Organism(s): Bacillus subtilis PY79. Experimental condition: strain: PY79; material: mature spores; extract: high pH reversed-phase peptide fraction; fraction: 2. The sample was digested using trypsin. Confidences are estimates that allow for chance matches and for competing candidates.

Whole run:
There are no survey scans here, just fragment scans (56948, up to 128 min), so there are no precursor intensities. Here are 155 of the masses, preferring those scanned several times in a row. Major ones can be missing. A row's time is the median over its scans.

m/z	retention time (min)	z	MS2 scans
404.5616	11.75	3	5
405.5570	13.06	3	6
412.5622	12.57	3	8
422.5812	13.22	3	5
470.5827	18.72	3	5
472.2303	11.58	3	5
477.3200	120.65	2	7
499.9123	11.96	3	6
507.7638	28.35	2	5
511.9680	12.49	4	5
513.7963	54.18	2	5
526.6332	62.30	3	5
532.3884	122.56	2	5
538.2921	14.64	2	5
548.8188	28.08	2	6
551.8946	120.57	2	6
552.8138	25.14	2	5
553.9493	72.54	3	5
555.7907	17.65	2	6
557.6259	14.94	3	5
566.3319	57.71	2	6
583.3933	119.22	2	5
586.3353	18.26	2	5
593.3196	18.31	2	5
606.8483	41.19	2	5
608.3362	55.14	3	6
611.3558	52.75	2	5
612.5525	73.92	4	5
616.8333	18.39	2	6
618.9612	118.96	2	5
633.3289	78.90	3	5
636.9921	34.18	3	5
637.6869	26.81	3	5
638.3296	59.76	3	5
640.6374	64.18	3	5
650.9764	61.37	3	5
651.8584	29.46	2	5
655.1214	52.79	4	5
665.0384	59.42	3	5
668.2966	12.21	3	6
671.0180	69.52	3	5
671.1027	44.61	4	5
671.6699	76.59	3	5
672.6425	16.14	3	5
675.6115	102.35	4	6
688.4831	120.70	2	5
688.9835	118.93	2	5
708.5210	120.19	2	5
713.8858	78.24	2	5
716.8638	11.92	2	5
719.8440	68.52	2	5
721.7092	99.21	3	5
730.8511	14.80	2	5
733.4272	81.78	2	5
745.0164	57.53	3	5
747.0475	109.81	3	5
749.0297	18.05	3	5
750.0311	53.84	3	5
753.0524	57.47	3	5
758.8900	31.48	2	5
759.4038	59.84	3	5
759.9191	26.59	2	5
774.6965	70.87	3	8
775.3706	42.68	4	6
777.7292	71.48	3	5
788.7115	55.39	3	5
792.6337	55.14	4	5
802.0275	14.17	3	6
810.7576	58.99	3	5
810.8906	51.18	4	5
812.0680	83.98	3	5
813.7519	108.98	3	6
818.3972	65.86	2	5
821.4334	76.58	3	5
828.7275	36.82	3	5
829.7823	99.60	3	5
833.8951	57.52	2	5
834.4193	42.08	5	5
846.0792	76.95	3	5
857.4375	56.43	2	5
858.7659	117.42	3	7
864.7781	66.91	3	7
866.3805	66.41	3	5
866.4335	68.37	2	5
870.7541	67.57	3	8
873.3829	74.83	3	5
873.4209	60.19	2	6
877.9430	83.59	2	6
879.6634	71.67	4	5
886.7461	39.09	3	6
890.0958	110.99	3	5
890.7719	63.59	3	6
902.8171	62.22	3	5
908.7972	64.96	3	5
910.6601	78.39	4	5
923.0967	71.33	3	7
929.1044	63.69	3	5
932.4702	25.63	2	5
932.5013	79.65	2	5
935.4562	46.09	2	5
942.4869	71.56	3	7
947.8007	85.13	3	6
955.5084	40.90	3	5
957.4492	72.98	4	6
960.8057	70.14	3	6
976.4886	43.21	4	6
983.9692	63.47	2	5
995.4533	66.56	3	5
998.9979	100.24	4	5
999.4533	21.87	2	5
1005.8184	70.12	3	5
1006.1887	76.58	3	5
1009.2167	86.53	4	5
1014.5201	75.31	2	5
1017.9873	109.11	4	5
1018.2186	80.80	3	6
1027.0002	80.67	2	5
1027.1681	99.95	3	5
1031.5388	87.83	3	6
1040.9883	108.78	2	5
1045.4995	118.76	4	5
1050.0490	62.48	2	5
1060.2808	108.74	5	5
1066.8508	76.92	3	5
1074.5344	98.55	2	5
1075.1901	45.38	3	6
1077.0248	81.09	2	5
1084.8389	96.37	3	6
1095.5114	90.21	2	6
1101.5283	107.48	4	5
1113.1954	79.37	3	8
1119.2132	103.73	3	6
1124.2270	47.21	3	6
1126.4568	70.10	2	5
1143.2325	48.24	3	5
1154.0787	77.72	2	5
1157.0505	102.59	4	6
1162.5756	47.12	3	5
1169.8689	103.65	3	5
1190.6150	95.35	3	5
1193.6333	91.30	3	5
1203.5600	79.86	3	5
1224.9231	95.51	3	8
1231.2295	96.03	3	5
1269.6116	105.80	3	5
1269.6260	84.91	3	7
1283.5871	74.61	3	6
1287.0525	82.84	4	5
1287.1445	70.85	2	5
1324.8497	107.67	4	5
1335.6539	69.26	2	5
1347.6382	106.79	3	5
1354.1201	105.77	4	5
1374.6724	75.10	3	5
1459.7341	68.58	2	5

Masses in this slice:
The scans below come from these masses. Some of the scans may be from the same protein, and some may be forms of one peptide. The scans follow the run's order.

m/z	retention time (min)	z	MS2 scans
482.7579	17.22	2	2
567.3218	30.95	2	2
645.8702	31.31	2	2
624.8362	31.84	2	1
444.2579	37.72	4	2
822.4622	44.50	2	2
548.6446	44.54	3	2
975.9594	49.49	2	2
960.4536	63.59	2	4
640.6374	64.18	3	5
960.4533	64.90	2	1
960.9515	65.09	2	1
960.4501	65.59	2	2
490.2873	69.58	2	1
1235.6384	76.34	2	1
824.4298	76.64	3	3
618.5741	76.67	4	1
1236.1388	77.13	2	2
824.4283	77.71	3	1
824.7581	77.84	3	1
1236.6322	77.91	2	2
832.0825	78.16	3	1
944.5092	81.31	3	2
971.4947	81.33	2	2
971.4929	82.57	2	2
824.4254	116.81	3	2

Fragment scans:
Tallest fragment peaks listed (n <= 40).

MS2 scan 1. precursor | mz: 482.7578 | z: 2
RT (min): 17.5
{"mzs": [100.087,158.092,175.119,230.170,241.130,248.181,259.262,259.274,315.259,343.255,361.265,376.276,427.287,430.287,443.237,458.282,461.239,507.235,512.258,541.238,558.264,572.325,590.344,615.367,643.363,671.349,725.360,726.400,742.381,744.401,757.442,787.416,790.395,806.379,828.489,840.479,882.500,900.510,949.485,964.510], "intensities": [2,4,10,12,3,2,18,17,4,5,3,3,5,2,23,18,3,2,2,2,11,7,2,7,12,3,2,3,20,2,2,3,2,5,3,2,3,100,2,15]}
Interpretation: [TMT6plex]-LN[Deamidated]GGAM[Oxidation]R
Estimated probability: 0.99
Other candidates: nothing close
From: Glyceraldehyde-3-phosphate dehydrogenase 1 (gapA, P09124)
Labelled peaks: {"158.092": "y1-NH3", "175.119": "y1", "230.170": "whole tag", "315.259": "a1", "343.255": "b1", "430.287": "a2", "443.237": "y5-CH4SO", "458.282": "b2", "507.235": "y5", "558.264": "y6-CH4SO", "572.325": "b4", "615.367": "a5", "643.363": "b5", "726.400": "b6-CH4SO", "790.395": "b6", "964.510": "p"}

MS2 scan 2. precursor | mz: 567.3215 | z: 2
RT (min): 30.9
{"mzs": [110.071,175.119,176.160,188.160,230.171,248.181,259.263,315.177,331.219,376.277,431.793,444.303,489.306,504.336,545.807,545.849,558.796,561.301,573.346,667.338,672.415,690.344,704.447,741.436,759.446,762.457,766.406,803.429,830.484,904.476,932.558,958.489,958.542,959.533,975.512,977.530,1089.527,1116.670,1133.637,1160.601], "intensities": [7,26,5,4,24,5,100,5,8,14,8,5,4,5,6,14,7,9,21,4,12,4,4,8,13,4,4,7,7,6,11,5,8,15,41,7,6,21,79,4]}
Interpretation: [TMT6plex]-TIEVSAER
Estimated probability: 0.99
Other candidates: nothing close
From: Glyceraldehyde-3-phosphate dehydrogenase 1 (gapA, P09124)
Labelled peaks: {"175.119": "y1", "230.171": "whole tag", "331.219": "b1", "444.303": "b2", "561.301": "y5", "573.346": "b3", "672.415": "b4", "690.344": "y6", "741.436": "b5-H2O", "759.446": "b5", "803.429": "y7", "830.484": "b6", "959.533": "b7", "1133.637": "p"}

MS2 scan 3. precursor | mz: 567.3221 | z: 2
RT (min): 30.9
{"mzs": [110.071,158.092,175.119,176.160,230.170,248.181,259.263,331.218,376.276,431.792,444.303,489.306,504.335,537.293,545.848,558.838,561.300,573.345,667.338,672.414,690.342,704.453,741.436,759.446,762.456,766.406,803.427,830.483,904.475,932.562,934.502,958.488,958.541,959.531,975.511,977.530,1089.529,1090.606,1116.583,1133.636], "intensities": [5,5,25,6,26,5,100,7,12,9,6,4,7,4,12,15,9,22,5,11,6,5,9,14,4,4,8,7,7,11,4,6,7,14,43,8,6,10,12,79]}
Same precursor as scan 2 and at about the same time. The peaks in common include that scan's b4, b5, b6, b7, y1, y5, y6 and y7.
Interpretation: [TMT6plex]-TIEVSAER
Estimated probability: 0.99
Other candidates: nothing close
From: Glyceraldehyde-3-phosphate dehydrogenase 1 (gapA, P09124)
Labelled peaks: {"158.092": "y1-NH3", "175.119": "y1", "230.170": "whole tag", "331.218": "b1", "444.303": "b2", "561.300": "y5", "573.345": "b3", "672.414": "b4", "690.342": "y6", "741.436": "b5-H2O", "759.446": "b5", "803.427": "y7", "830.483": "b6", "959.531": "b7", "1133.636": "p"}

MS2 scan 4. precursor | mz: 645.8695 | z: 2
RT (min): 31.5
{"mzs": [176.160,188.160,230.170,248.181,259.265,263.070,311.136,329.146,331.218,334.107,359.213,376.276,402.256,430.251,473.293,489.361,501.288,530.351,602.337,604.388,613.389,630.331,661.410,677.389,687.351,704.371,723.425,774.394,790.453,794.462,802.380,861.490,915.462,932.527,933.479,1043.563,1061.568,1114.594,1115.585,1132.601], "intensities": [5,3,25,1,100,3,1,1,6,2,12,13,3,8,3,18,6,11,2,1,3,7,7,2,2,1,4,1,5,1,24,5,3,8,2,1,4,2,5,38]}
Interpretation: [TMT6plex]-EAAEGDLK[TMT6plex]
Estimated probability: 0.99
Other candidates: nothing close
From: Glyceraldehyde-3-phosphate dehydrogenase 1 (gapA, P09124)
Labelled peaks: {"230.170": "whole tag", "329.146": "int(AAEG)", "331.218": "a1", "359.213": "b1", "376.276": "y1", "402.256": "a2", "430.251": "b2", "473.293": "a3", "489.361": "y2", "501.288": "b3", "602.337": "a4", "604.388": "y3", "630.331": "b4", "661.410": "y4", "687.351": "b5", "790.453": "y5", "802.380": "b6", "861.490": "y6", "915.462": "b7", "932.527": "y7"}

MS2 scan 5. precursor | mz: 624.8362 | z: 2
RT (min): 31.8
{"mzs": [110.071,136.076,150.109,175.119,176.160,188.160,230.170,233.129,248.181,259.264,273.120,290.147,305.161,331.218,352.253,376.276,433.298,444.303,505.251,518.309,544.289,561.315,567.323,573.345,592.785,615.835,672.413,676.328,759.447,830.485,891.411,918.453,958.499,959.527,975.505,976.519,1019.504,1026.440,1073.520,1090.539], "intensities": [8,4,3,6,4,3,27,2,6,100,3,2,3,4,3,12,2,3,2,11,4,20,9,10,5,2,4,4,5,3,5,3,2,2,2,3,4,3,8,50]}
Against scan 3, this peptide measures about 115.03 Da heavier. Recurring here: scan 3's b1, b2, b3, b4, b5, b6 and b7. Shifted by that mass: scan 3's y1 to 290.147 (y2 here), y5 to 676.328 (y6 here), y7 to 918.453 (y8 here).
Interpretation: [TMT6plex]-TIEVSAERD
Estimated probability: 0.90
Other candidates: nothing close
From: Glyceraldehyde-3-phosphate dehydrogenase 1 (gapA, P09124)
Labelled peaks: {"230.170": "whole tag", "273.120": "y2-NH3", "290.147": "y2", "331.218": "b1", "444.303": "b2", "573.345": "b3", "615.835": "p-H2O++", "672.413": "b4", "676.328": "y6", "759.447": "b5", "830.485": "b6", "918.453": "y8", "959.527": "b7"}

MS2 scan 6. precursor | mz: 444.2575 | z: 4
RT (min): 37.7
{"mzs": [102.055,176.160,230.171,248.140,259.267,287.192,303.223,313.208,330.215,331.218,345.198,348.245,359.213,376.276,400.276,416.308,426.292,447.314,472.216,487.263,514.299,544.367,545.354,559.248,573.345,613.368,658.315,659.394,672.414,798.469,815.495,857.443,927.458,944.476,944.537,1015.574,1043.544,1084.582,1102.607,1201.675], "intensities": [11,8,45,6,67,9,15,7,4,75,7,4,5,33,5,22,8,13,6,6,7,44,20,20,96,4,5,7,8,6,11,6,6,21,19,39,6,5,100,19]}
Compared with scan 5, the neutral mass is about 525.34 Da heavier. Shared peaks include scan 5's b1, b3 and b4. Shifted by that mass: that scan's y2 to 815.495 (y5 here), y6 to 1201.675 (y9 here).
Interpretation: [TMT6plex]-TIEVSAERDPAK[TMT6plex]
Estimated probability: 0.99
Other candidates: nothing close
From: Glyceraldehyde-3-phosphate dehydrogenase 1 (gapA, P09124)
Labelled peaks: {"102.055": "imm. E", "230.171": "whole tag", "303.223": "a1", "331.218": "b1", "376.276": "y1", "416.308": "a2", "426.292": "b2-H2O", "447.314": "y2", "472.216": "int(AERD)", "544.367": "y3", "545.354": "a3", "573.345": "b3", "659.394": "y4", "672.414": "b4", "798.469": "y5-NH3", "815.495": "y5", "944.537": "y6", "1015.574": "y7", "1102.607": "y8", "1201.675": "y9"}

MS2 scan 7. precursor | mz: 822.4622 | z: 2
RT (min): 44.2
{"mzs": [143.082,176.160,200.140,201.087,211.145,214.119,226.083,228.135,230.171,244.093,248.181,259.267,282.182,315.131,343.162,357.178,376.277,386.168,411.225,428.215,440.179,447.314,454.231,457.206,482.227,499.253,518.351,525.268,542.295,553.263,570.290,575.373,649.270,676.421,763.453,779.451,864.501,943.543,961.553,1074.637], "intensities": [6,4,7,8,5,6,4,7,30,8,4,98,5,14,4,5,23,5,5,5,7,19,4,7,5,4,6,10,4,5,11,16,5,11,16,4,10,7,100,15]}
Interpretation: AAAENIIPTSTGAAK[TMT6plex]
Estimated probability: 0.99
Other candidates: nothing close
From: Glyceraldehyde-3-phosphate dehydrogenase 1 (gapA, P09124)
Labelled peaks: {"143.082": "b2", "200.140": "int(NI-CO)", "201.087": "int(AE)", "211.145": "int(IP)", "214.119": "b3", "226.083": "int(EN-H2O)", "228.135": "int(NI)", "230.171": "whole tag", "244.093": "int(EN)", "315.131": "int(AEN)", "343.162": "b4", "357.178": "int(ENI)", "376.277": "y1", "386.168": "int(AAEN)", "428.215": "int(AENI)", "440.179": "b5-NH3", "447.314": "y2", "457.206": "b5", "518.351": "y3", "542.295": "a6", "553.263": "b6-NH3", "570.290": "b6", "575.373": "y4", "676.421": "y5", "763.453": "y6", "864.501": "y7", "943.543": "y8-H2O", "961.553": "y8", "1074.637": "y9"}

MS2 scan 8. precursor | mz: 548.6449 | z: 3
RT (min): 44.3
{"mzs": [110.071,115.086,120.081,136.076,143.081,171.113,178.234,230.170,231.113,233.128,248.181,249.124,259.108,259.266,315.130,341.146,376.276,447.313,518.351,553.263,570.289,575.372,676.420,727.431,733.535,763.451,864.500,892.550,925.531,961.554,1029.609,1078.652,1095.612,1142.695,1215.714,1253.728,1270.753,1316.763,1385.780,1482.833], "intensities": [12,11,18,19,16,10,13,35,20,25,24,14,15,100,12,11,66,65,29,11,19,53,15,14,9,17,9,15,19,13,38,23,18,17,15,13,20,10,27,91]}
Same neutral mass as scan 7, in a different charge state and at about the same time. The peaks in common include scan 7's y1, y2, y3, y4, y5, y6, y7 and y8.
Interpretation: AAAENIIPTSTGAAK[TMT6plex]
Estimated probability: 0.99
Other candidates: nothing close
From: Glyceraldehyde-3-phosphate dehydrogenase 1 (gapA, P09124)
Labelled peaks: {"115.086": "a2", "143.081": "b2", "230.170": "whole tag", "315.130": "int(AEN)", "376.276": "y1", "447.313": "y2", "518.351": "y3", "553.263": "b6-NH3", "570.289": "b6", "575.372": "y4", "676.420": "y5", "763.451": "y6", "864.500": "y7", "961.554": "y8"}

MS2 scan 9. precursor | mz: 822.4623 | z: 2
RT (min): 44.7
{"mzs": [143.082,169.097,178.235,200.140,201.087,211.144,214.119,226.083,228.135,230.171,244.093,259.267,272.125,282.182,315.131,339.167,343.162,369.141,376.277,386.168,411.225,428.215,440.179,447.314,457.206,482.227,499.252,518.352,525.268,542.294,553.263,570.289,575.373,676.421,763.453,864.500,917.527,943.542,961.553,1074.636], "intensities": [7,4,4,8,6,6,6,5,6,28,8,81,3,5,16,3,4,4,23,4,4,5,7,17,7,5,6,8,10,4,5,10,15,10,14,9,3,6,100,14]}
The same precursor as scan 7. Recurring here: that scan's y2, y3, y4, y5, y6, y7, y8 and y9.
Interpretation: AAAENIIPTSTGAAK[TMT6plex]
Estimated probability: 0.99
Other candidates: nothing close
From: Glyceraldehyde-3-phosphate dehydrogenase 1 (gapA, P09124)
Labelled peaks: {"143.082": "b2", "200.140": "int(NI-CO)", "201.087": "int(AE)", "211.144": "int(IP)", "214.119": "b3", "226.083": "int(EN-H2O)", "228.135": "int(NI)", "230.171": "whole tag", "244.093": "int(EN)", "272.125": "int(AAE)", "315.131": "int(AEN)", "343.162": "b4", "376.277": "y1", "386.168": "int(AAEN)", "428.215": "int(AENI)", "440.179": "b5-NH3", "447.314": "y2", "457.206": "b5", "518.352": "y3", "542.294": "a6", "553.263": "b6-NH3", "570.289": "b6", "575.373": "y4", "676.421": "y5", "763.453": "y6", "864.500": "y7", "943.542": "y8-H2O", "961.553": "y8", "1074.636": "y9"}

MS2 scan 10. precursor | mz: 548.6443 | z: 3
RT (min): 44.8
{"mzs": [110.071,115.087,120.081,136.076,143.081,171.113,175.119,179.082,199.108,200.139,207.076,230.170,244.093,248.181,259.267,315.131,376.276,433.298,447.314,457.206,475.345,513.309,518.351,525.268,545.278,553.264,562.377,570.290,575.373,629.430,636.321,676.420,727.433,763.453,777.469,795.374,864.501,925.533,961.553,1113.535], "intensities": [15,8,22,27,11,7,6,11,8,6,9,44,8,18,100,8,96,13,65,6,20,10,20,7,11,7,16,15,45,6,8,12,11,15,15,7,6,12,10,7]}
The same neutral mass as scan 9, in a different charge state and at about the same time. Shared peaks include that scan's y1, y2, y3, y4, y5, y6, y7 and y8.
Interpretation: AAAENIIPTSTGAAK[TMT6plex]
Estimated probability: 0.99
Other candidates: nothing close
From: Glyceraldehyde-3-phosphate dehydrogenase 1 (gapA, P09124)
Labelled peaks: {"115.087": "a2", "143.081": "b2", "171.113": "int(PT-CO)", "199.108": "int(PT)", "230.170": "whole tag", "244.093": "int(EN)", "315.131": "int(AEN)", "376.276": "y1", "447.314": "y2", "457.206": "b5", "518.351": "y3", "553.264": "b6-NH3", "570.290": "b6", "575.373": "y4", "676.420": "y5", "763.453": "y6", "864.501": "y7", "961.553": "y8"}

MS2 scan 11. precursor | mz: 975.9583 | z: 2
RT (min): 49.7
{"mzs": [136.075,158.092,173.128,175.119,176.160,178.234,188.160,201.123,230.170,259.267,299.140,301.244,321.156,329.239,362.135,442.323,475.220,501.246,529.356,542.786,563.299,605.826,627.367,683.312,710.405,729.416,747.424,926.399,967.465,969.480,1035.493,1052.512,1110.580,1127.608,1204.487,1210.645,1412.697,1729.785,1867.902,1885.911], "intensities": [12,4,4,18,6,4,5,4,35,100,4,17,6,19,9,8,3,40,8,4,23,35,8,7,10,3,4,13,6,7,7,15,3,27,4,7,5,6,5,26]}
Interpretation: [TMT6plex]-VISW[Dioxidation]YDNESGYSNR
Estimated probability: 0.90
Other candidates: nothing close
From: Glyceraldehyde-3-phosphate dehydrogenase 1 (gapA, P09124)
Labelled peaks: {"136.075": "imm. Y", "158.092": "y1-NH3", "175.119": "y1", "230.170": "whole tag", "301.244": "a1", "329.239": "b1", "442.323": "b2", "529.356": "b3", "683.312": "y6", "729.416": "b4-H2O", "747.424": "b4", "926.399": "y8", "1204.487": "y10"}

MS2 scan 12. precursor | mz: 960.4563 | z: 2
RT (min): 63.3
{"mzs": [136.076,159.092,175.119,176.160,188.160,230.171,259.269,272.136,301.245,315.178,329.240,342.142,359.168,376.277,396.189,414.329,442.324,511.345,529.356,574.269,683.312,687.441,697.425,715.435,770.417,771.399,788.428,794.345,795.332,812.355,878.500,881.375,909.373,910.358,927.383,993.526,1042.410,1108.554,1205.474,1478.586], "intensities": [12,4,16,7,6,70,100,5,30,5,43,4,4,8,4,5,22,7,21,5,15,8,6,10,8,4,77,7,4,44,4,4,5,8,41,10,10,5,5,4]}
Compared with scan 11, the neutral mass is about 31.00 Da lighter. Shared peaks include that scan's b1, b2, b3, y1 and y6.
Interpretation: [TMT6plex]-VISWYDN[Deamidated]ESGYSNR
Estimated probability: 0.99
Other candidates: nothing close
From: Glyceraldehyde-3-phosphate dehydrogenase 1 (gapA, P09124)
Labelled peaks: {"136.076": "imm. Y", "159.092": "imm. W", "175.119": "y1", "230.171": "whole tag", "272.136": "y2-NH3", "301.245": "a1", "329.240": "b1", "359.168": "y3-NH3", "414.329": "a2", "442.324": "b2", "511.345": "b3-H2O", "529.356": "b3", "683.312": "y6", "687.441": "a4", "697.425": "b4-H2O", "715.435": "b4", "794.345": "y7-H2O", "795.332": "y7-NH3", "812.355": "y7", "878.500": "b5", "909.373": "y8-H2O", "910.358": "y8-NH3", "927.383": "y8", "993.526": "b6", "1042.410": "y9", "1108.554": "b7", "1205.474": "y10", "1478.586": "y12"}

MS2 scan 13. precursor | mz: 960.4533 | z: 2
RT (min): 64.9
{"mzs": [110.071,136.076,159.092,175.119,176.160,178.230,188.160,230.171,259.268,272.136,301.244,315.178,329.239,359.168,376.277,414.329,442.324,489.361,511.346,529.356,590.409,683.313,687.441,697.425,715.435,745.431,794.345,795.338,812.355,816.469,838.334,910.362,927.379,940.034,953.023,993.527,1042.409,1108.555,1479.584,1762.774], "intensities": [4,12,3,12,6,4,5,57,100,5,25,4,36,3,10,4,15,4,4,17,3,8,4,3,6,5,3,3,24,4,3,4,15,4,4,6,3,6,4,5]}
Same precursor as scan 12, but 2 min later. Shared peaks include that scan's b4, b6, b7, y1, y6, y7, y8 and y9.
Interpretation: [TMT6plex]-VISWYDN[Deamidated]ESGYSNR
Estimated probability: 0.99
Other candidates: nothing close
From: Glyceraldehyde-3-phosphate dehydrogenase 1 (gapA, P09124)
Labelled peaks: {"136.076": "imm. Y", "159.092": "imm. W", "175.119": "y1", "230.171": "whole tag", "272.136": "y2-NH3", "301.244": "a1", "329.239": "b1", "359.168": "y3-NH3", "414.329": "a2", "442.324": "b2", "511.346": "b3-H2O", "529.356": "b3", "683.313": "y6", "687.441": "a4", "697.425": "b4-H2O", "715.435": "b4", "794.345": "y7-H2O", "812.355": "y7", "910.362": "y8-NH3", "927.379": "y8", "993.527": "b6", "1042.409": "y9", "1108.555": "b7"}

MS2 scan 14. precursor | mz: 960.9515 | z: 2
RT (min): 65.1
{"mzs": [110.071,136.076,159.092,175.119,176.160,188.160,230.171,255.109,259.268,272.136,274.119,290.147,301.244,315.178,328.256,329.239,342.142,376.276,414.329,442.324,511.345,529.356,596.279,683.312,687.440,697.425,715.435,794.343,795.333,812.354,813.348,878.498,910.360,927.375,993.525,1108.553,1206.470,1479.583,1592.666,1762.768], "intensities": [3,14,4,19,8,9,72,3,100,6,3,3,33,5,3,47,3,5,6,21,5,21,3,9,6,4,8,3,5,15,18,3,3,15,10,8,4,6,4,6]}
Interpretation: [TMT6plex]-VISWYDN[Deamidated]ESGYSNR as its M+1 isotope
Estimated probability: 0.90
Other candidates: nothing close
From: Glyceraldehyde-3-phosphate dehydrogenase 1 (gapA, P09124)
Labelled peaks: {"136.076": "imm. Y", "159.092": "imm. W", "175.119": "y1", "230.171": "whole tag", "272.136": "y2-NH3", "274.119": "int(SW)", "301.244": "a1", "329.239": "b1", "414.329": "a2", "442.324": "b2", "511.345": "b3-H2O", "529.356": "b3", "596.279": "y5", "683.312": "y6", "687.440": "a4", "697.425": "b4-H2O", "715.435": "b4", "794.343": "y7-H2O", "795.333": "y7-NH3", "812.354": "y7", "878.498": "b5", "910.360": "y8-NH3", "927.375": "y8", "993.525": "b6", "1108.553": "b7"}

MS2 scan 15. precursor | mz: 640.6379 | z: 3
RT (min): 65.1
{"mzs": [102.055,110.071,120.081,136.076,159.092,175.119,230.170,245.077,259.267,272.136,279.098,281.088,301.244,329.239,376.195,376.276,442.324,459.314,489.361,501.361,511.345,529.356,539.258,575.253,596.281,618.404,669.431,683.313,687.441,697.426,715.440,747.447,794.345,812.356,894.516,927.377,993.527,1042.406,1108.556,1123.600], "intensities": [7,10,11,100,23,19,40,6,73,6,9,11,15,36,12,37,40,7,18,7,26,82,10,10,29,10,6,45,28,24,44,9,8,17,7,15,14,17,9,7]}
The same neutral mass as scan 13, in a different charge state and at about the same time. The peaks in common include that scan's b4, b6, b7, y1, y6, y7, y8 and y9.
Interpretation: [TMT6plex]-VISWYDN[Deamidated]ESGYSNR
Estimated probability: 0.99
Other candidates: nothing close
From: Glyceraldehyde-3-phosphate dehydrogenase 1 (gapA, P09124)
Labelled peaks: {"102.055": "imm. E", "136.076": "imm. Y", "159.092": "imm. W", "175.119": "y1", "230.170": "whole tag", "245.077": "int(N[Deamidated]E)", "272.136": "y2-NH3", "279.098": "int(YD)", "301.244": "a1", "329.239": "b1", "376.195": "y3", "442.324": "b2", "501.361": "a3", "511.345": "b3-H2O", "529.356": "b3", "539.258": "y4", "596.281": "y5", "683.313": "y6", "687.441": "a4", "697.426": "b4-H2O", "715.440": "b4", "794.345": "y7-H2O", "812.356": "y7", "927.377": "y8", "993.527": "b6", "1042.406": "y9", "1108.556": "b7"}

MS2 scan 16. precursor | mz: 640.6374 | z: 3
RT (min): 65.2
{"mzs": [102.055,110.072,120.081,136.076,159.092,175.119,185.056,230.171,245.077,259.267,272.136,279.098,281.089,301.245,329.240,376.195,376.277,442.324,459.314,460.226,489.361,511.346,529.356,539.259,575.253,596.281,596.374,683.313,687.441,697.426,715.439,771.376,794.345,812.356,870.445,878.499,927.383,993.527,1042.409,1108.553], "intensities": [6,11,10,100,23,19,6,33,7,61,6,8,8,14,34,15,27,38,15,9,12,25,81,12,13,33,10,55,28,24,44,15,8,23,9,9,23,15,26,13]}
Same precursor as scan 15 and at about the same time. Recurring here: that scan's y1, y3, y4, y5, y6, y7, y8 and y9.
Interpretation: [TMT6plex]-VISWYDN[Deamidated]ESGYSNR
Estimated probability: 0.99
Other candidates: nothing close
From: Glyceraldehyde-3-phosphate dehydrogenase 1 (gapA, P09124)
Labelled peaks: {"102.055": "imm. E", "136.076": "imm. Y", "159.092": "imm. W", "175.119": "y1", "230.171": "whole tag", "245.077": "int(N[Deamidated]E)", "272.136": "y2-NH3", "279.098": "int(YD)", "301.245": "a1", "329.240": "b1", "376.195": "y3", "442.324": "b2", "511.346": "b3-H2O", "529.356": "b3", "539.259": "y4", "596.281": "y5", "683.313": "y6", "687.441": "a4", "697.426": "b4-H2O", "715.439": "b4", "794.345": "y7-H2O", "812.356": "y7", "878.499": "b5", "927.383": "y8", "993.527": "b6", "1042.409": "y9", "1108.553": "b7"}

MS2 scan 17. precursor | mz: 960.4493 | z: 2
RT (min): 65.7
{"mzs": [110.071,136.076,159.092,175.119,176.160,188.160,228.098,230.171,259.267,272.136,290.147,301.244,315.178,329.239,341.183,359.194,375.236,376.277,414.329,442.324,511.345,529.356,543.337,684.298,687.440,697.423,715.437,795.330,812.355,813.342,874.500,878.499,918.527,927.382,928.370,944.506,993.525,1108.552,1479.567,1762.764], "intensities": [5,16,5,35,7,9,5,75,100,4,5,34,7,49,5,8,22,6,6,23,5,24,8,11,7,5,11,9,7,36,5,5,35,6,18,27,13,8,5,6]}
Same neutral mass as scan 16, at another charge. The peaks in common include scan 16's b3, b4, b5, b6, b7, y1, y7 and y8.
Interpretation: [TMT6plex]-VISWYDN[Deamidated]ESGYSNR
Estimated probability: 0.90
Other candidates: [TMT6plex]-VISWYDNESGYSN[Deamidated]R (0.05)
From: Glyceraldehyde-3-phosphate dehydrogenase 1 (gapA, P09124)
Labelled peaks for the first candidate: {"136.076": "imm. Y", "159.092": "imm. W", "175.119": "y1", "230.171": "whole tag", "272.136": "y2-NH3", "301.244": "a1", "329.239": "b1", "414.329": "a2", "442.324": "b2", "511.345": "b3-H2O", "529.356": "b3", "687.440": "a4", "697.423": "b4-H2O", "715.437": "b4", "795.330": "y7-NH3", "812.355": "y7", "878.499": "b5", "927.382": "y8", "993.525": "b6", "1108.552": "b7"}

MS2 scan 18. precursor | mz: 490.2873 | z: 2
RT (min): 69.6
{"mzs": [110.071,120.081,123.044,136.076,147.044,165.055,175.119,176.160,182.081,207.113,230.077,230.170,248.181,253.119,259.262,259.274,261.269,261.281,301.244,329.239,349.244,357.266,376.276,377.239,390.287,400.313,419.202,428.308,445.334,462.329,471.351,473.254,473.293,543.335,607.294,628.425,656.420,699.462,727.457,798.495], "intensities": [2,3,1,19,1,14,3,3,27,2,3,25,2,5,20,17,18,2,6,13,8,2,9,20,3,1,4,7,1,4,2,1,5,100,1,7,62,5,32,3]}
Interpretation: [TMT6plex]-VVDLAAY
Estimated probability: 0.99
Other candidates: nothing close
From: Glyceraldehyde-3-phosphate dehydrogenase 1 (gapA, P09124)
Labelled peaks: {"136.076": "imm. Y", "182.081": "y1", "230.170": "whole tag", "253.119": "y2", "301.244": "a1", "329.239": "b1", "400.313": "a2", "428.308": "b2", "543.335": "b3", "628.425": "a4", "656.420": "b4", "699.462": "a5", "727.457": "b5", "798.495": "b6"}

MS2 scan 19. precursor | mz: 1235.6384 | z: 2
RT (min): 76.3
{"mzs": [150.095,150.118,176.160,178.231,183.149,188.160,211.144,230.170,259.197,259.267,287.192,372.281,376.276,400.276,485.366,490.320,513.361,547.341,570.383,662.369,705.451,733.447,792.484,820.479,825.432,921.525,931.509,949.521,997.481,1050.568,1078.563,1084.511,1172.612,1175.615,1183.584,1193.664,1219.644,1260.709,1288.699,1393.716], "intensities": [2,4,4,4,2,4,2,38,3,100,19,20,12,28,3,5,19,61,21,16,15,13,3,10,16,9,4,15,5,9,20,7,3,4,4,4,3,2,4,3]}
Interpretation: [TMT6plex]-GILGYSEEPLVSGDYNGNK[TMT6plex]
Estimated probability: 0.90
Other candidates: nothing close
From: Glyceraldehyde-3-phosphate dehydrogenase 1 (gapA, P09124)
Labelled peaks: {"183.149": "int(PL-CO)", "211.144": "int(PL)", "230.170": "whole tag", "259.197": "a1", "287.192": "b1", "372.281": "a2", "376.276": "y1", "400.276": "b2", "485.366": "a3", "490.320": "y2", "513.361": "b3", "547.341": "y3", "570.383": "b4", "705.451": "a5", "733.447": "b5", "792.484": "a6", "820.479": "b6", "921.525": "a7", "931.509": "b7-H2O", "949.521": "b7", "1050.568": "a8", "1078.563": "b8", "1175.615": "b9", "1260.709": "a10", "1288.699": "b10"}

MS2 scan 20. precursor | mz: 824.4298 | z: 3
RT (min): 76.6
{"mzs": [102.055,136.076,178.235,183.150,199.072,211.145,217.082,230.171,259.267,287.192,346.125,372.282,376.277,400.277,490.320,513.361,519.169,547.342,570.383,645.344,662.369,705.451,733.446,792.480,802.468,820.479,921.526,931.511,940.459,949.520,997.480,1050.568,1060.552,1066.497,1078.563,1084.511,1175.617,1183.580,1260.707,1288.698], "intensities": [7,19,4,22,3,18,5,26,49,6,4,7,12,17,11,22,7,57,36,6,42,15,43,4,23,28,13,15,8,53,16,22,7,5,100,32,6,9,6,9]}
Relative to scan 19, this peptide measures about 1.01 Da heavier. The peaks in common include scan 19's b6, b7, b8, b9, b10, y1, y2 and y3.
Interpretation: [TMT6plex]-GILGYSEEPLVSGDYN[Deamidated]GNK[TMT6plex]
Estimated probability: 0.99
Other candidates: nothing close
From: Glyceraldehyde-3-phosphate dehydrogenase 1 (gapA, P09124)
Labelled peaks: {"102.055": "imm. E", "136.076": "imm. Y", "183.150": "int(PL-CO)", "199.072": "int(SE-H2O)", "211.145": "int(PL)", "217.082": "int(SE)", "230.171": "whole tag", "287.192": "b1", "346.125": "int(SEE)", "372.282": "a2", "376.277": "y1", "400.277": "b2", "490.320": "y2", "513.361": "b3", "547.342": "y3", "570.383": "b4", "645.344": "y4-NH3", "662.369": "y4", "705.451": "a5", "733.446": "b5", "792.480": "a6", "802.468": "b6-H2O", "820.479": "b6", "921.526": "a7", "931.511": "b7-H2O", "940.459": "y6", "949.520": "b7", "997.480": "y7", "1050.568": "a8", "1060.552": "b8-H2O", "1066.497": "y8-H2O", "1078.563": "b8", "1084.511": "y8", "1175.617": "b9", "1183.580": "y9", "1260.707": "a10", "1288.698": "b10"}

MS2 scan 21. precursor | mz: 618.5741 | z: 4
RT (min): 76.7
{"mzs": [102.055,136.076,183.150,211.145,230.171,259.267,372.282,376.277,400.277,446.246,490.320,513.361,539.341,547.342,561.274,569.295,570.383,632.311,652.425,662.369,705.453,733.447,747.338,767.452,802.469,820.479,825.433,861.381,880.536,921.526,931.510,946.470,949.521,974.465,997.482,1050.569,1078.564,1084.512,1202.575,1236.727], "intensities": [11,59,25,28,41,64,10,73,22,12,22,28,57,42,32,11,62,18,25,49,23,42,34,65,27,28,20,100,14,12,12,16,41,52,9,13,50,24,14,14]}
The same neutral mass as scan 20, at another charge and at about the same time. Shared peaks include that scan's b7, b8, y1, y2, y3, y4, y7 and y8.
Interpretation: [TMT6plex]-GILGYSEEPLVSGDYN[Deamidated]GNK[TMT6plex]
Estimated probability: 0.99
Other candidates: nothing close
From: Glyceraldehyde-3-phosphate dehydrogenase 1 (gapA, P09124)
Labelled peaks: {"102.055": "imm. E", "136.076": "imm. Y", "183.150": "int(PL-CO)", "211.145": "int(PL)", "230.171": "whole tag", "372.282": "a2", "376.277": "y1", "400.277": "b2", "490.320": "y2", "513.361": "b3", "547.342": "y3", "569.295": "int(PLVSGD)", "570.383": "b4", "662.369": "y4", "705.453": "a5", "733.447": "b5", "802.469": "b6-H2O", "820.479": "b6", "825.433": "y5", "921.526": "a7", "931.510": "b7-H2O", "949.521": "b7", "997.482": "y7", "1050.569": "a8", "1078.564": "b8", "1084.512": "y8"}

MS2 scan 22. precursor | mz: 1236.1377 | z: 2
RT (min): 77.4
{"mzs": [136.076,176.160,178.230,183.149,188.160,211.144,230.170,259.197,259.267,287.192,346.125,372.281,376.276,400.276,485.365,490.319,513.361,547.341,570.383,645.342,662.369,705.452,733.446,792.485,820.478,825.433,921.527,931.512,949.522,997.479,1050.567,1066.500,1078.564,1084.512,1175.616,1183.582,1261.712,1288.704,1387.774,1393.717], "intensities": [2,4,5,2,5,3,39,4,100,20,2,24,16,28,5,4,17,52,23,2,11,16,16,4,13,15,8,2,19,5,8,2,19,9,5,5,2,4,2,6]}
The same neutral mass as scan 21, at another charge. The peaks in common include scan 21's b8, y1, y2, y3, y4, y5, y7 and y8.
Interpretation: [TMT6plex]-GILGYSEEPLVSGDYN[Deamidated]GNK[TMT6plex]
Estimated probability: 0.99
Other candidates: nothing close
From: Glyceraldehyde-3-phosphate dehydrogenase 1 (gapA, P09124)
Labelled peaks: {"136.076": "imm. Y", "183.149": "int(PL-CO)", "211.144": "int(PL)", "230.170": "whole tag", "259.197": "a1", "287.192": "b1", "346.125": "int(SEE)", "372.281": "a2", "376.276": "y1", "400.276": "b2", "485.365": "a3", "490.319": "y2", "513.361": "b3", "547.341": "y3", "570.383": "b4", "645.342": "y4-NH3", "662.369": "y4", "705.452": "a5", "733.446": "b5", "792.485": "a6", "820.478": "b6", "825.433": "y5", "921.527": "a7", "931.512": "b7-H2O", "949.522": "b7", "997.479": "y7", "1050.567": "a8", "1066.500": "y8-H2O", "1078.564": "b8", "1084.512": "y8", "1175.616": "b9", "1183.582": "y9", "1288.704": "b10", "1387.774": "b11", "1393.717": "y11"}

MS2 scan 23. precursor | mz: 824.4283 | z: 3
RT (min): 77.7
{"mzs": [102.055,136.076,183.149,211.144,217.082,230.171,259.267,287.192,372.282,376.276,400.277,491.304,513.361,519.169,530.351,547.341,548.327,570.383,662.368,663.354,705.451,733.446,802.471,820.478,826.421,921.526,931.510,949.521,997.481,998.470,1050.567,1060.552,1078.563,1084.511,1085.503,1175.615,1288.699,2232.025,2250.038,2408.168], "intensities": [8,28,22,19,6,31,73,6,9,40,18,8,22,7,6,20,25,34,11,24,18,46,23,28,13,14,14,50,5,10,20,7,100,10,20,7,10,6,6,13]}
Same neutral mass as scan 22, at another charge and at about the same time. A modification may sit on another residue here, which would move the fragments between the two sites. The peaks in common include scan 22's b7, b8, b9, b10, y1, y4, y7 and y8.
Interpretation: [TMT6plex]-GILGYSEEPLVSGDYNGN[Deamidated]K[TMT6plex]
Estimated probability: 0.90
Other candidates: [TMT6plex]-GILGYSEEPLVSGDYN[Deamidated]GNK[TMT6plex] (0.10)
From: Glyceraldehyde-3-phosphate dehydrogenase 1 (gapA, P09124)
Labelled peaks for the first candidate: {"102.055": "imm. E", "136.076": "imm. Y", "183.149": "int(PL-CO)", "211.144": "int(PL)", "217.082": "int(SE)", "230.171": "whole tag", "287.192": "b1", "372.282": "a2", "376.276": "y1", "400.277": "b2", "491.304": "y2", "513.361": "b3", "548.327": "y3", "570.383": "b4", "662.368": "y4", "705.451": "a5", "733.446": "b5", "802.471": "b6-H2O", "820.478": "b6", "921.526": "a7", "931.510": "b7-H2O", "949.521": "b7", "997.481": "y7", "1050.567": "a8", "1060.552": "b8-H2O", "1078.563": "b8", "1084.511": "y8", "1175.615": "b9", "1288.699": "b10"}

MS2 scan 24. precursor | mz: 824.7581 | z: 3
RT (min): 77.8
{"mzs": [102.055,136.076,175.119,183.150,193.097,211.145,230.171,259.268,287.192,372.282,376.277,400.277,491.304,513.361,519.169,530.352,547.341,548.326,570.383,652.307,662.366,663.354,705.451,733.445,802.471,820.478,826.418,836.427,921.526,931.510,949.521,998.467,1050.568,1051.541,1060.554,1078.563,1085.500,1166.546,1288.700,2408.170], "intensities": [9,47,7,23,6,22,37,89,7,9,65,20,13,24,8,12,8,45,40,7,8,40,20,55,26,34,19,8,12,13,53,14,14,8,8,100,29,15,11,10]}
Against scan 20, the neutral mass is about 0.98 Da heavier. Shared peaks include scan 20's b3, b4, b5, b6, b7, b8, b10 and y1. Moved by the same mass: scan 20's y2 to 491.304, y3 to 548.326, y4 to 663.354, y7 to 998.467, y8 to 1085.500.
Interpretation: [TMT6plex]-GILGYSEEPLVSGDYN[Deamidated]GN[Deamidated]K[TMT6plex]
Estimated probability: 0.99
Other candidates: nothing close
From: Glyceraldehyde-3-phosphate dehydrogenase 1 (gapA, P09124)
Labelled peaks: {"102.055": "imm. E", "136.076": "imm. Y", "183.150": "int(PL-CO)", "211.145": "int(PL)", "230.171": "whole tag", "287.192": "b1", "372.282": "a2", "376.277": "y1", "400.277": "b2", "491.304": "y2", "513.361": "b3", "548.326": "y3", "570.383": "b4", "663.354": "y4", "705.451": "a5", "733.445": "b5", "802.471": "b6-H2O", "820.478": "b6", "826.418": "y5", "921.526": "a7", "931.510": "b7-H2O", "949.521": "b7", "998.467": "y7", "1050.568": "a8", "1060.554": "b8-H2O", "1078.563": "b8", "1085.500": "y8", "1166.546": "y9-H2O", "1288.700": "b10"}

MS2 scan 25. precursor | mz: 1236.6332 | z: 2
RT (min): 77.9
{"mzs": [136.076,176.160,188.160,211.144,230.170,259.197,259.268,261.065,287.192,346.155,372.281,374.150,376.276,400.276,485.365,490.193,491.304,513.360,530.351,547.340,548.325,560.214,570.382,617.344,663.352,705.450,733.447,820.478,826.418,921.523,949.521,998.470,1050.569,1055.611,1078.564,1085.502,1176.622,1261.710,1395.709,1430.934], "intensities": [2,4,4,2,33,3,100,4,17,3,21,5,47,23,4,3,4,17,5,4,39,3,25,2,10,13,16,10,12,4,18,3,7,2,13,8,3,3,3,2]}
The same neutral mass as scan 24, in a different charge state and at about the same time. The peaks in common include that scan's b8, y1, y2, y3, y4, y5, y7 and y8.
Interpretation: [TMT6plex]-GILGYSEEPLVSGDYN[Deamidated]GN[Deamidated]K[TMT6plex]
Estimated probability: 0.99
Other candidates: nothing close
From: Glyceraldehyde-3-phosphate dehydrogenase 1 (gapA, P09124)
Labelled peaks: {"136.076": "imm. Y", "211.144": "int(PL)", "230.170": "whole tag", "259.197": "a1", "287.192": "b1", "372.281": "a2", "376.276": "y1", "400.276": "b2", "485.365": "a3", "491.304": "y2", "513.360": "b3", "548.325": "y3", "570.382": "b4", "663.352": "y4", "705.450": "a5", "733.447": "b5", "820.478": "b6", "826.418": "y5", "921.523": "a7", "949.521": "b7", "998.470": "y7", "1050.569": "a8", "1078.564": "b8", "1085.502": "y8"}

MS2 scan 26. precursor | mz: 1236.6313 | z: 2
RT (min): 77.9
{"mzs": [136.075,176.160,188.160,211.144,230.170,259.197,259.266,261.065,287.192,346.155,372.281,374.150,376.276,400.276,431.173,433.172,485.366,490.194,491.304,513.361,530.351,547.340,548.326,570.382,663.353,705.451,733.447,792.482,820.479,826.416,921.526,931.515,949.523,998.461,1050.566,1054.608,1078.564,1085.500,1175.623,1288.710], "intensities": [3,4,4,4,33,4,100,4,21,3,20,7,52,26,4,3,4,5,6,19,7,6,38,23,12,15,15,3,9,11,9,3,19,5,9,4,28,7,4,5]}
The same precursor as scan 25 and at about the same time. The peaks in common include that scan's b8, y1, y2, y3, y4, y5, y7 and y8.
Interpretation: [TMT6plex]-GILGYSEEPLVSGDYN[Deamidated]GN[Deamidated]K[TMT6plex]
Estimated probability: 0.99
Other candidates: nothing close
From: Glyceraldehyde-3-phosphate dehydrogenase 1 (gapA, P09124)
Labelled peaks: {"136.075": "imm. Y", "211.144": "int(PL)", "230.170": "whole tag", "259.197": "a1", "287.192": "b1", "372.281": "a2", "376.276": "y1", "400.276": "b2", "485.366": "a3", "491.304": "y2", "513.361": "b3", "548.326": "y3", "570.382": "b4", "663.353": "y4", "705.451": "a5", "733.447": "b5", "792.482": "a6", "820.479": "b6", "826.416": "y5", "921.526": "a7", "931.515": "b7-H2O", "949.523": "b7", "998.461": "y7", "1050.566": "a8", "1078.564": "b8", "1085.500": "y8", "1175.623": "b9", "1288.710": "b10"}

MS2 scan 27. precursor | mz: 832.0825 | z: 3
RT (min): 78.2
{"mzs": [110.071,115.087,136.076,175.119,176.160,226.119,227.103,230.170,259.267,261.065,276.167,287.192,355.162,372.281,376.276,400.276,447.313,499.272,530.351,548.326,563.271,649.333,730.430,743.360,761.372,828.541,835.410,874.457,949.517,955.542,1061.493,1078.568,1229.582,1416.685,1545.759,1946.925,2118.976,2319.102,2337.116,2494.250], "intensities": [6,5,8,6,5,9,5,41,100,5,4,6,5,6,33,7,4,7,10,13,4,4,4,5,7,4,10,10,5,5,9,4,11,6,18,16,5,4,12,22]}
Interpretation: [TMT6plex]-GILGYSEEPLVSGDYNGNK[TMT6plex], carrying an aluminium ion in place of three protons (+23.958 Da) at an undetermined site
Estimated probability: 0.40
Other candidates: none of these (0.60)
From: Glyceraldehyde-3-phosphate dehydrogenase 1 (gapA, P09124), if the peptide is right
Labelled peaks: {"136.076": "imm. Y", "230.170": "whole tag", "287.192": "b1", "372.281": "a2", "376.276": "y1", "400.276": "b2", "949.517": "b7", "1078.568": "b8", "1416.685": "y11", "2118.976": "b18", "2494.250": "p"}

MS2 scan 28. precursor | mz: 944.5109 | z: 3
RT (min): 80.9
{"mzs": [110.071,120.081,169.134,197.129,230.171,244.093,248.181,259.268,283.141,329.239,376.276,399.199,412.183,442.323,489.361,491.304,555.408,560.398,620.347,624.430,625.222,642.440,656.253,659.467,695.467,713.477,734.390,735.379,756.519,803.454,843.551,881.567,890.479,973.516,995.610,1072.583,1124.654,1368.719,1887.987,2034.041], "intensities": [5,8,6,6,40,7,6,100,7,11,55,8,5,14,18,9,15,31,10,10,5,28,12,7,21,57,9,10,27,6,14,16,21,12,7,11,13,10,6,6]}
Interpretation: [TMT6plex]-VIISAPANEEDITIVM[Oxidation]GVNEDK[TMT6plex]
Estimated probability: 0.99
Other candidates: nothing close
From: Glyceraldehyde-3-phosphate dehydrogenase 1 (gapA, P09124)
Labelled peaks: {"230.171": "whole tag", "244.093": "int(NE)", "283.141": "int(PAN)", "329.239": "b1", "376.276": "y1", "412.183": "int(PANE)", "442.323": "b2", "491.304": "y2", "555.408": "b3", "620.347": "y3", "624.430": "b4-H2O", "642.440": "b4", "656.253": "int(PANEED)", "695.467": "b5-H2O", "713.477": "b5", "734.390": "y4", "881.567": "b7", "890.479": "y6", "973.516": "y7-CH4SO", "995.610": "b8", "1072.583": "y8-CH4SO", "1124.654": "b9", "1368.719": "b11"}

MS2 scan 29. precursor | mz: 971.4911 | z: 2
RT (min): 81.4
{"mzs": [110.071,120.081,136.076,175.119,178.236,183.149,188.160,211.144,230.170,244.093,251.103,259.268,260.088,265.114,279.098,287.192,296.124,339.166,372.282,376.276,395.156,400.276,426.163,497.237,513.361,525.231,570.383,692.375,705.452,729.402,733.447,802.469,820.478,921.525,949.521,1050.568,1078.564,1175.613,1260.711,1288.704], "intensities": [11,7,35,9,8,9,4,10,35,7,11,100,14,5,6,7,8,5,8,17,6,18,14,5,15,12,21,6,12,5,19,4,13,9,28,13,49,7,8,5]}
Relative to scan 19, this peptide measures about 528.29 Da lighter. Shared peaks include that scan's b3, b4, b5, b6, b7, b8, b9 and b10.
Interpretation: [TMT6plex]-GILGYSEEPLVSGDYN
Estimated probability: 0.99
Other candidates: nothing close
From: Glyceraldehyde-3-phosphate dehydrogenase 1 (gapA, P09124)
Labelled peaks: {"136.076": "imm. Y", "183.149": "int(PL-CO)", "211.144": "int(PL)", "230.170": "whole tag", "251.103": "int(YS)", "260.088": "int(SGD)", "279.098": "y2-NH3", "287.192": "b1", "296.124": "y2", "372.282": "a2", "400.276": "b2", "513.361": "b3", "570.383": "b4", "705.452": "a5", "733.447": "b5", "802.469": "b6-H2O", "820.478": "b6", "921.525": "a7", "949.521": "b7", "1050.568": "a8", "1078.564": "b8", "1175.613": "b9", "1260.711": "a10", "1288.704": "b10"}

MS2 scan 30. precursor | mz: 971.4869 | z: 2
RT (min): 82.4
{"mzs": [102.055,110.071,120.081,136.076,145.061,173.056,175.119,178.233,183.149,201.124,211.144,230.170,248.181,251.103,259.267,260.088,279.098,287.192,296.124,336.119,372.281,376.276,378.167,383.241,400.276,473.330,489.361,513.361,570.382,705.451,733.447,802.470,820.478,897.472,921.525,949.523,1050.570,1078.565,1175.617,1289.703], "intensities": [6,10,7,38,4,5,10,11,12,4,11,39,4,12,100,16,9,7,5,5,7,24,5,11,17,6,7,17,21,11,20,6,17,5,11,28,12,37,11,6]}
Same precursor as scan 29. Shared peaks include that scan's b3, b4, b5, b6, b7, b8, b9 and y2.
Interpretation: [TMT6plex]-GILGYSEEPLVSGDYN
Estimated probability: 0.98
Other candidates: nothing close
From: Glyceraldehyde-3-phosphate dehydrogenase 1 (gapA, P09124)
Labelled peaks: {"102.055": "imm. E", "136.076": "imm. Y", "145.061": "int(SG)", "173.056": "int(GD)", "183.149": "int(PL-CO)", "211.144": "int(PL)", "230.170": "whole tag", "251.103": "int(YS)", "260.088": "int(SGD)", "279.098": "y2-NH3", "287.192": "b1", "296.124": "y2", "336.119": "int(GDY)", "372.281": "a2", "400.276": "b2", "513.361": "b3", "570.382": "b4", "705.451": "a5", "733.447": "b5", "802.470": "b6-H2O", "820.478": "b6", "921.525": "a7", "949.523": "b7", "1050.570": "a8", "1078.565": "b8", "1175.617": "b9"}

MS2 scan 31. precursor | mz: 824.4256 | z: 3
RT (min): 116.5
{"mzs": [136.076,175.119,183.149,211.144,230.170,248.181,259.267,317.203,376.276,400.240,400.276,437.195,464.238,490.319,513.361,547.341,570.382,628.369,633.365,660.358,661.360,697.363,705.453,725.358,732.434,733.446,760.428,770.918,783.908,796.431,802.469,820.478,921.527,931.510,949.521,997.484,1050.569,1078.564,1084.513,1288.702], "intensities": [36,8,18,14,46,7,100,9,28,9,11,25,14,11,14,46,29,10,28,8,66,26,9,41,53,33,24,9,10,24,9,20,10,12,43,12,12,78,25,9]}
The same neutral mass as scan 22, in a different charge state, but 39 min later. The peaks in common include scan 22's b7, b8, b10, y1, y2, y3, y7 and y8.
Interpretation: [TMT6plex]-GILGYSEEPLVSGDYN[Deamidated]GNK[TMT6plex]
Estimated probability: 0.95
Other candidates: nothing close
From: Glyceraldehyde-3-phosphate dehydrogenase 1 (gapA, P09124)
Labelled peaks: {"136.076": "imm. Y", "183.149": "int(PL-CO)", "211.144": "int(PL)", "230.170": "whole tag", "376.276": "y1", "400.276": "b2", "490.319": "y2", "513.361": "b3", "547.341": "y3", "570.382": "b4", "697.363": "y11++", "705.453": "a5", "733.446": "b5", "802.469": "b6-H2O", "820.478": "b6", "921.527": "a7", "931.510": "b7-H2O", "949.521": "b7", "997.484": "y7", "1050.569": "a8", "1078.564": "b8", "1084.513": "y8", "1288.702": "b10"}

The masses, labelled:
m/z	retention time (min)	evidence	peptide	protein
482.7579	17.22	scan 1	[TMT6plex]-LN[Deamidated]GGAM[Oxidation]R	gapA
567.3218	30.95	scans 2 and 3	[TMT6plex]-TIEVSAER	gapA
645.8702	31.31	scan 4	[TMT6plex]-EAAEGDLK[TMT6plex]	gapA
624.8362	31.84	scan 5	[TMT6plex]-TIEVSAERD	gapA
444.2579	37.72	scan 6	[TMT6plex]-TIEVSAERDPAK[TMT6plex]	gapA
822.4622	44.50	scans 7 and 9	AAAENIIPTSTGAAK[TMT6plex]	gapA
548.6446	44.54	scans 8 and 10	AAAENIIPTSTGAAK[TMT6plex]	gapA
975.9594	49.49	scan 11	[TMT6plex]-VISW[Dioxidation]YDNESGYSNR	gapA
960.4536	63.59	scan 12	[TMT6plex]-VISWYDN[Deamidated]ESGYSNR	gapA
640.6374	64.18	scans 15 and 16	[TMT6plex]-VISWYDN[Deamidated]ESGYSNR	gapA
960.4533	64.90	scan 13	[TMT6plex]-VISWYDN[Deamidated]ESGYSNR	gapA
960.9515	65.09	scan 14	[TMT6plex]-VISWYDN[Deamidated]ESGYSNR as its M+1 isotope	gapA
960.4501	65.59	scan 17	[TMT6plex]-VISWYDN[Deamidated]ESGYSNR (site uncertain)	gapA
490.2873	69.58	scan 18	[TMT6plex]-VVDLAAY	gapA
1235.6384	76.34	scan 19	[TMT6plex]-GILGYSEEPLVSGDYNGNK[TMT6plex]	gapA
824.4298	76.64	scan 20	[TMT6plex]-GILGYSEEPLVSGDYN[Deamidated]GNK[TMT6plex]	gapA
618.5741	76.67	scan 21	[TMT6plex]-GILGYSEEPLVSGDYN[Deamidated]GNK[TMT6plex]	gapA
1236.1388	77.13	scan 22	[TMT6plex]-GILGYSEEPLVSGDYN[Deamidated]GNK[TMT6plex]	gapA
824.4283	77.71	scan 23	[TMT6plex]-GILGYSEEPLVSGDYNGN[Deamidated]K[TMT6plex] (site uncertain)	gapA
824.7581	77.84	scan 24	[TMT6plex]-GILGYSEEPLVSGDYN[Deamidated]GN[Deamidated]K[TMT6plex]	gapA
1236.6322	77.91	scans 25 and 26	[TMT6plex]-GILGYSEEPLVSGDYN[Deamidated]GN[Deamidated]K[TMT6plex]	gapA
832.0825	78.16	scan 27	[TMT6plex]-GILGYSEEPLVSGDYNGNK[TMT6plex] with an aluminium ion in place of three protons (+23.958 Da) (unlocalised) (only a guess)	gapA, if the peptide is right
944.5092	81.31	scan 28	[TMT6plex]-VIISAPANEEDITIVM[Oxidation]GVNEDK[TMT6plex]	gapA
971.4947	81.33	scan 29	[TMT6plex]-GILGYSEEPLVSGDYN	gapA
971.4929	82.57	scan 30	[TMT6plex]-GILGYSEEPLVSGDYN	gapA
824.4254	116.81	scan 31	[TMT6plex]-GILGYSEEPLVSGDYN[Deamidated]GNK[TMT6plex]	gapA

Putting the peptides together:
- Scans 1, 2, 3, 4, 5, 6, 7, 8, 9, 10, 11, 12, 13, 14, 15, 16, 17, 18, 19, 20, 21, 22, 23, 24, 25, 26, 28, 29, 30 and 31: 11 peptides of Glyceraldehyde-3-phosphate dehydrogenase 1 (gapA, P09124). These scans cover residues 71-82, 117-138, 200-214, 227-233, 263-289 and 309-329 of its 335 residues. Scan 27 may belong here too.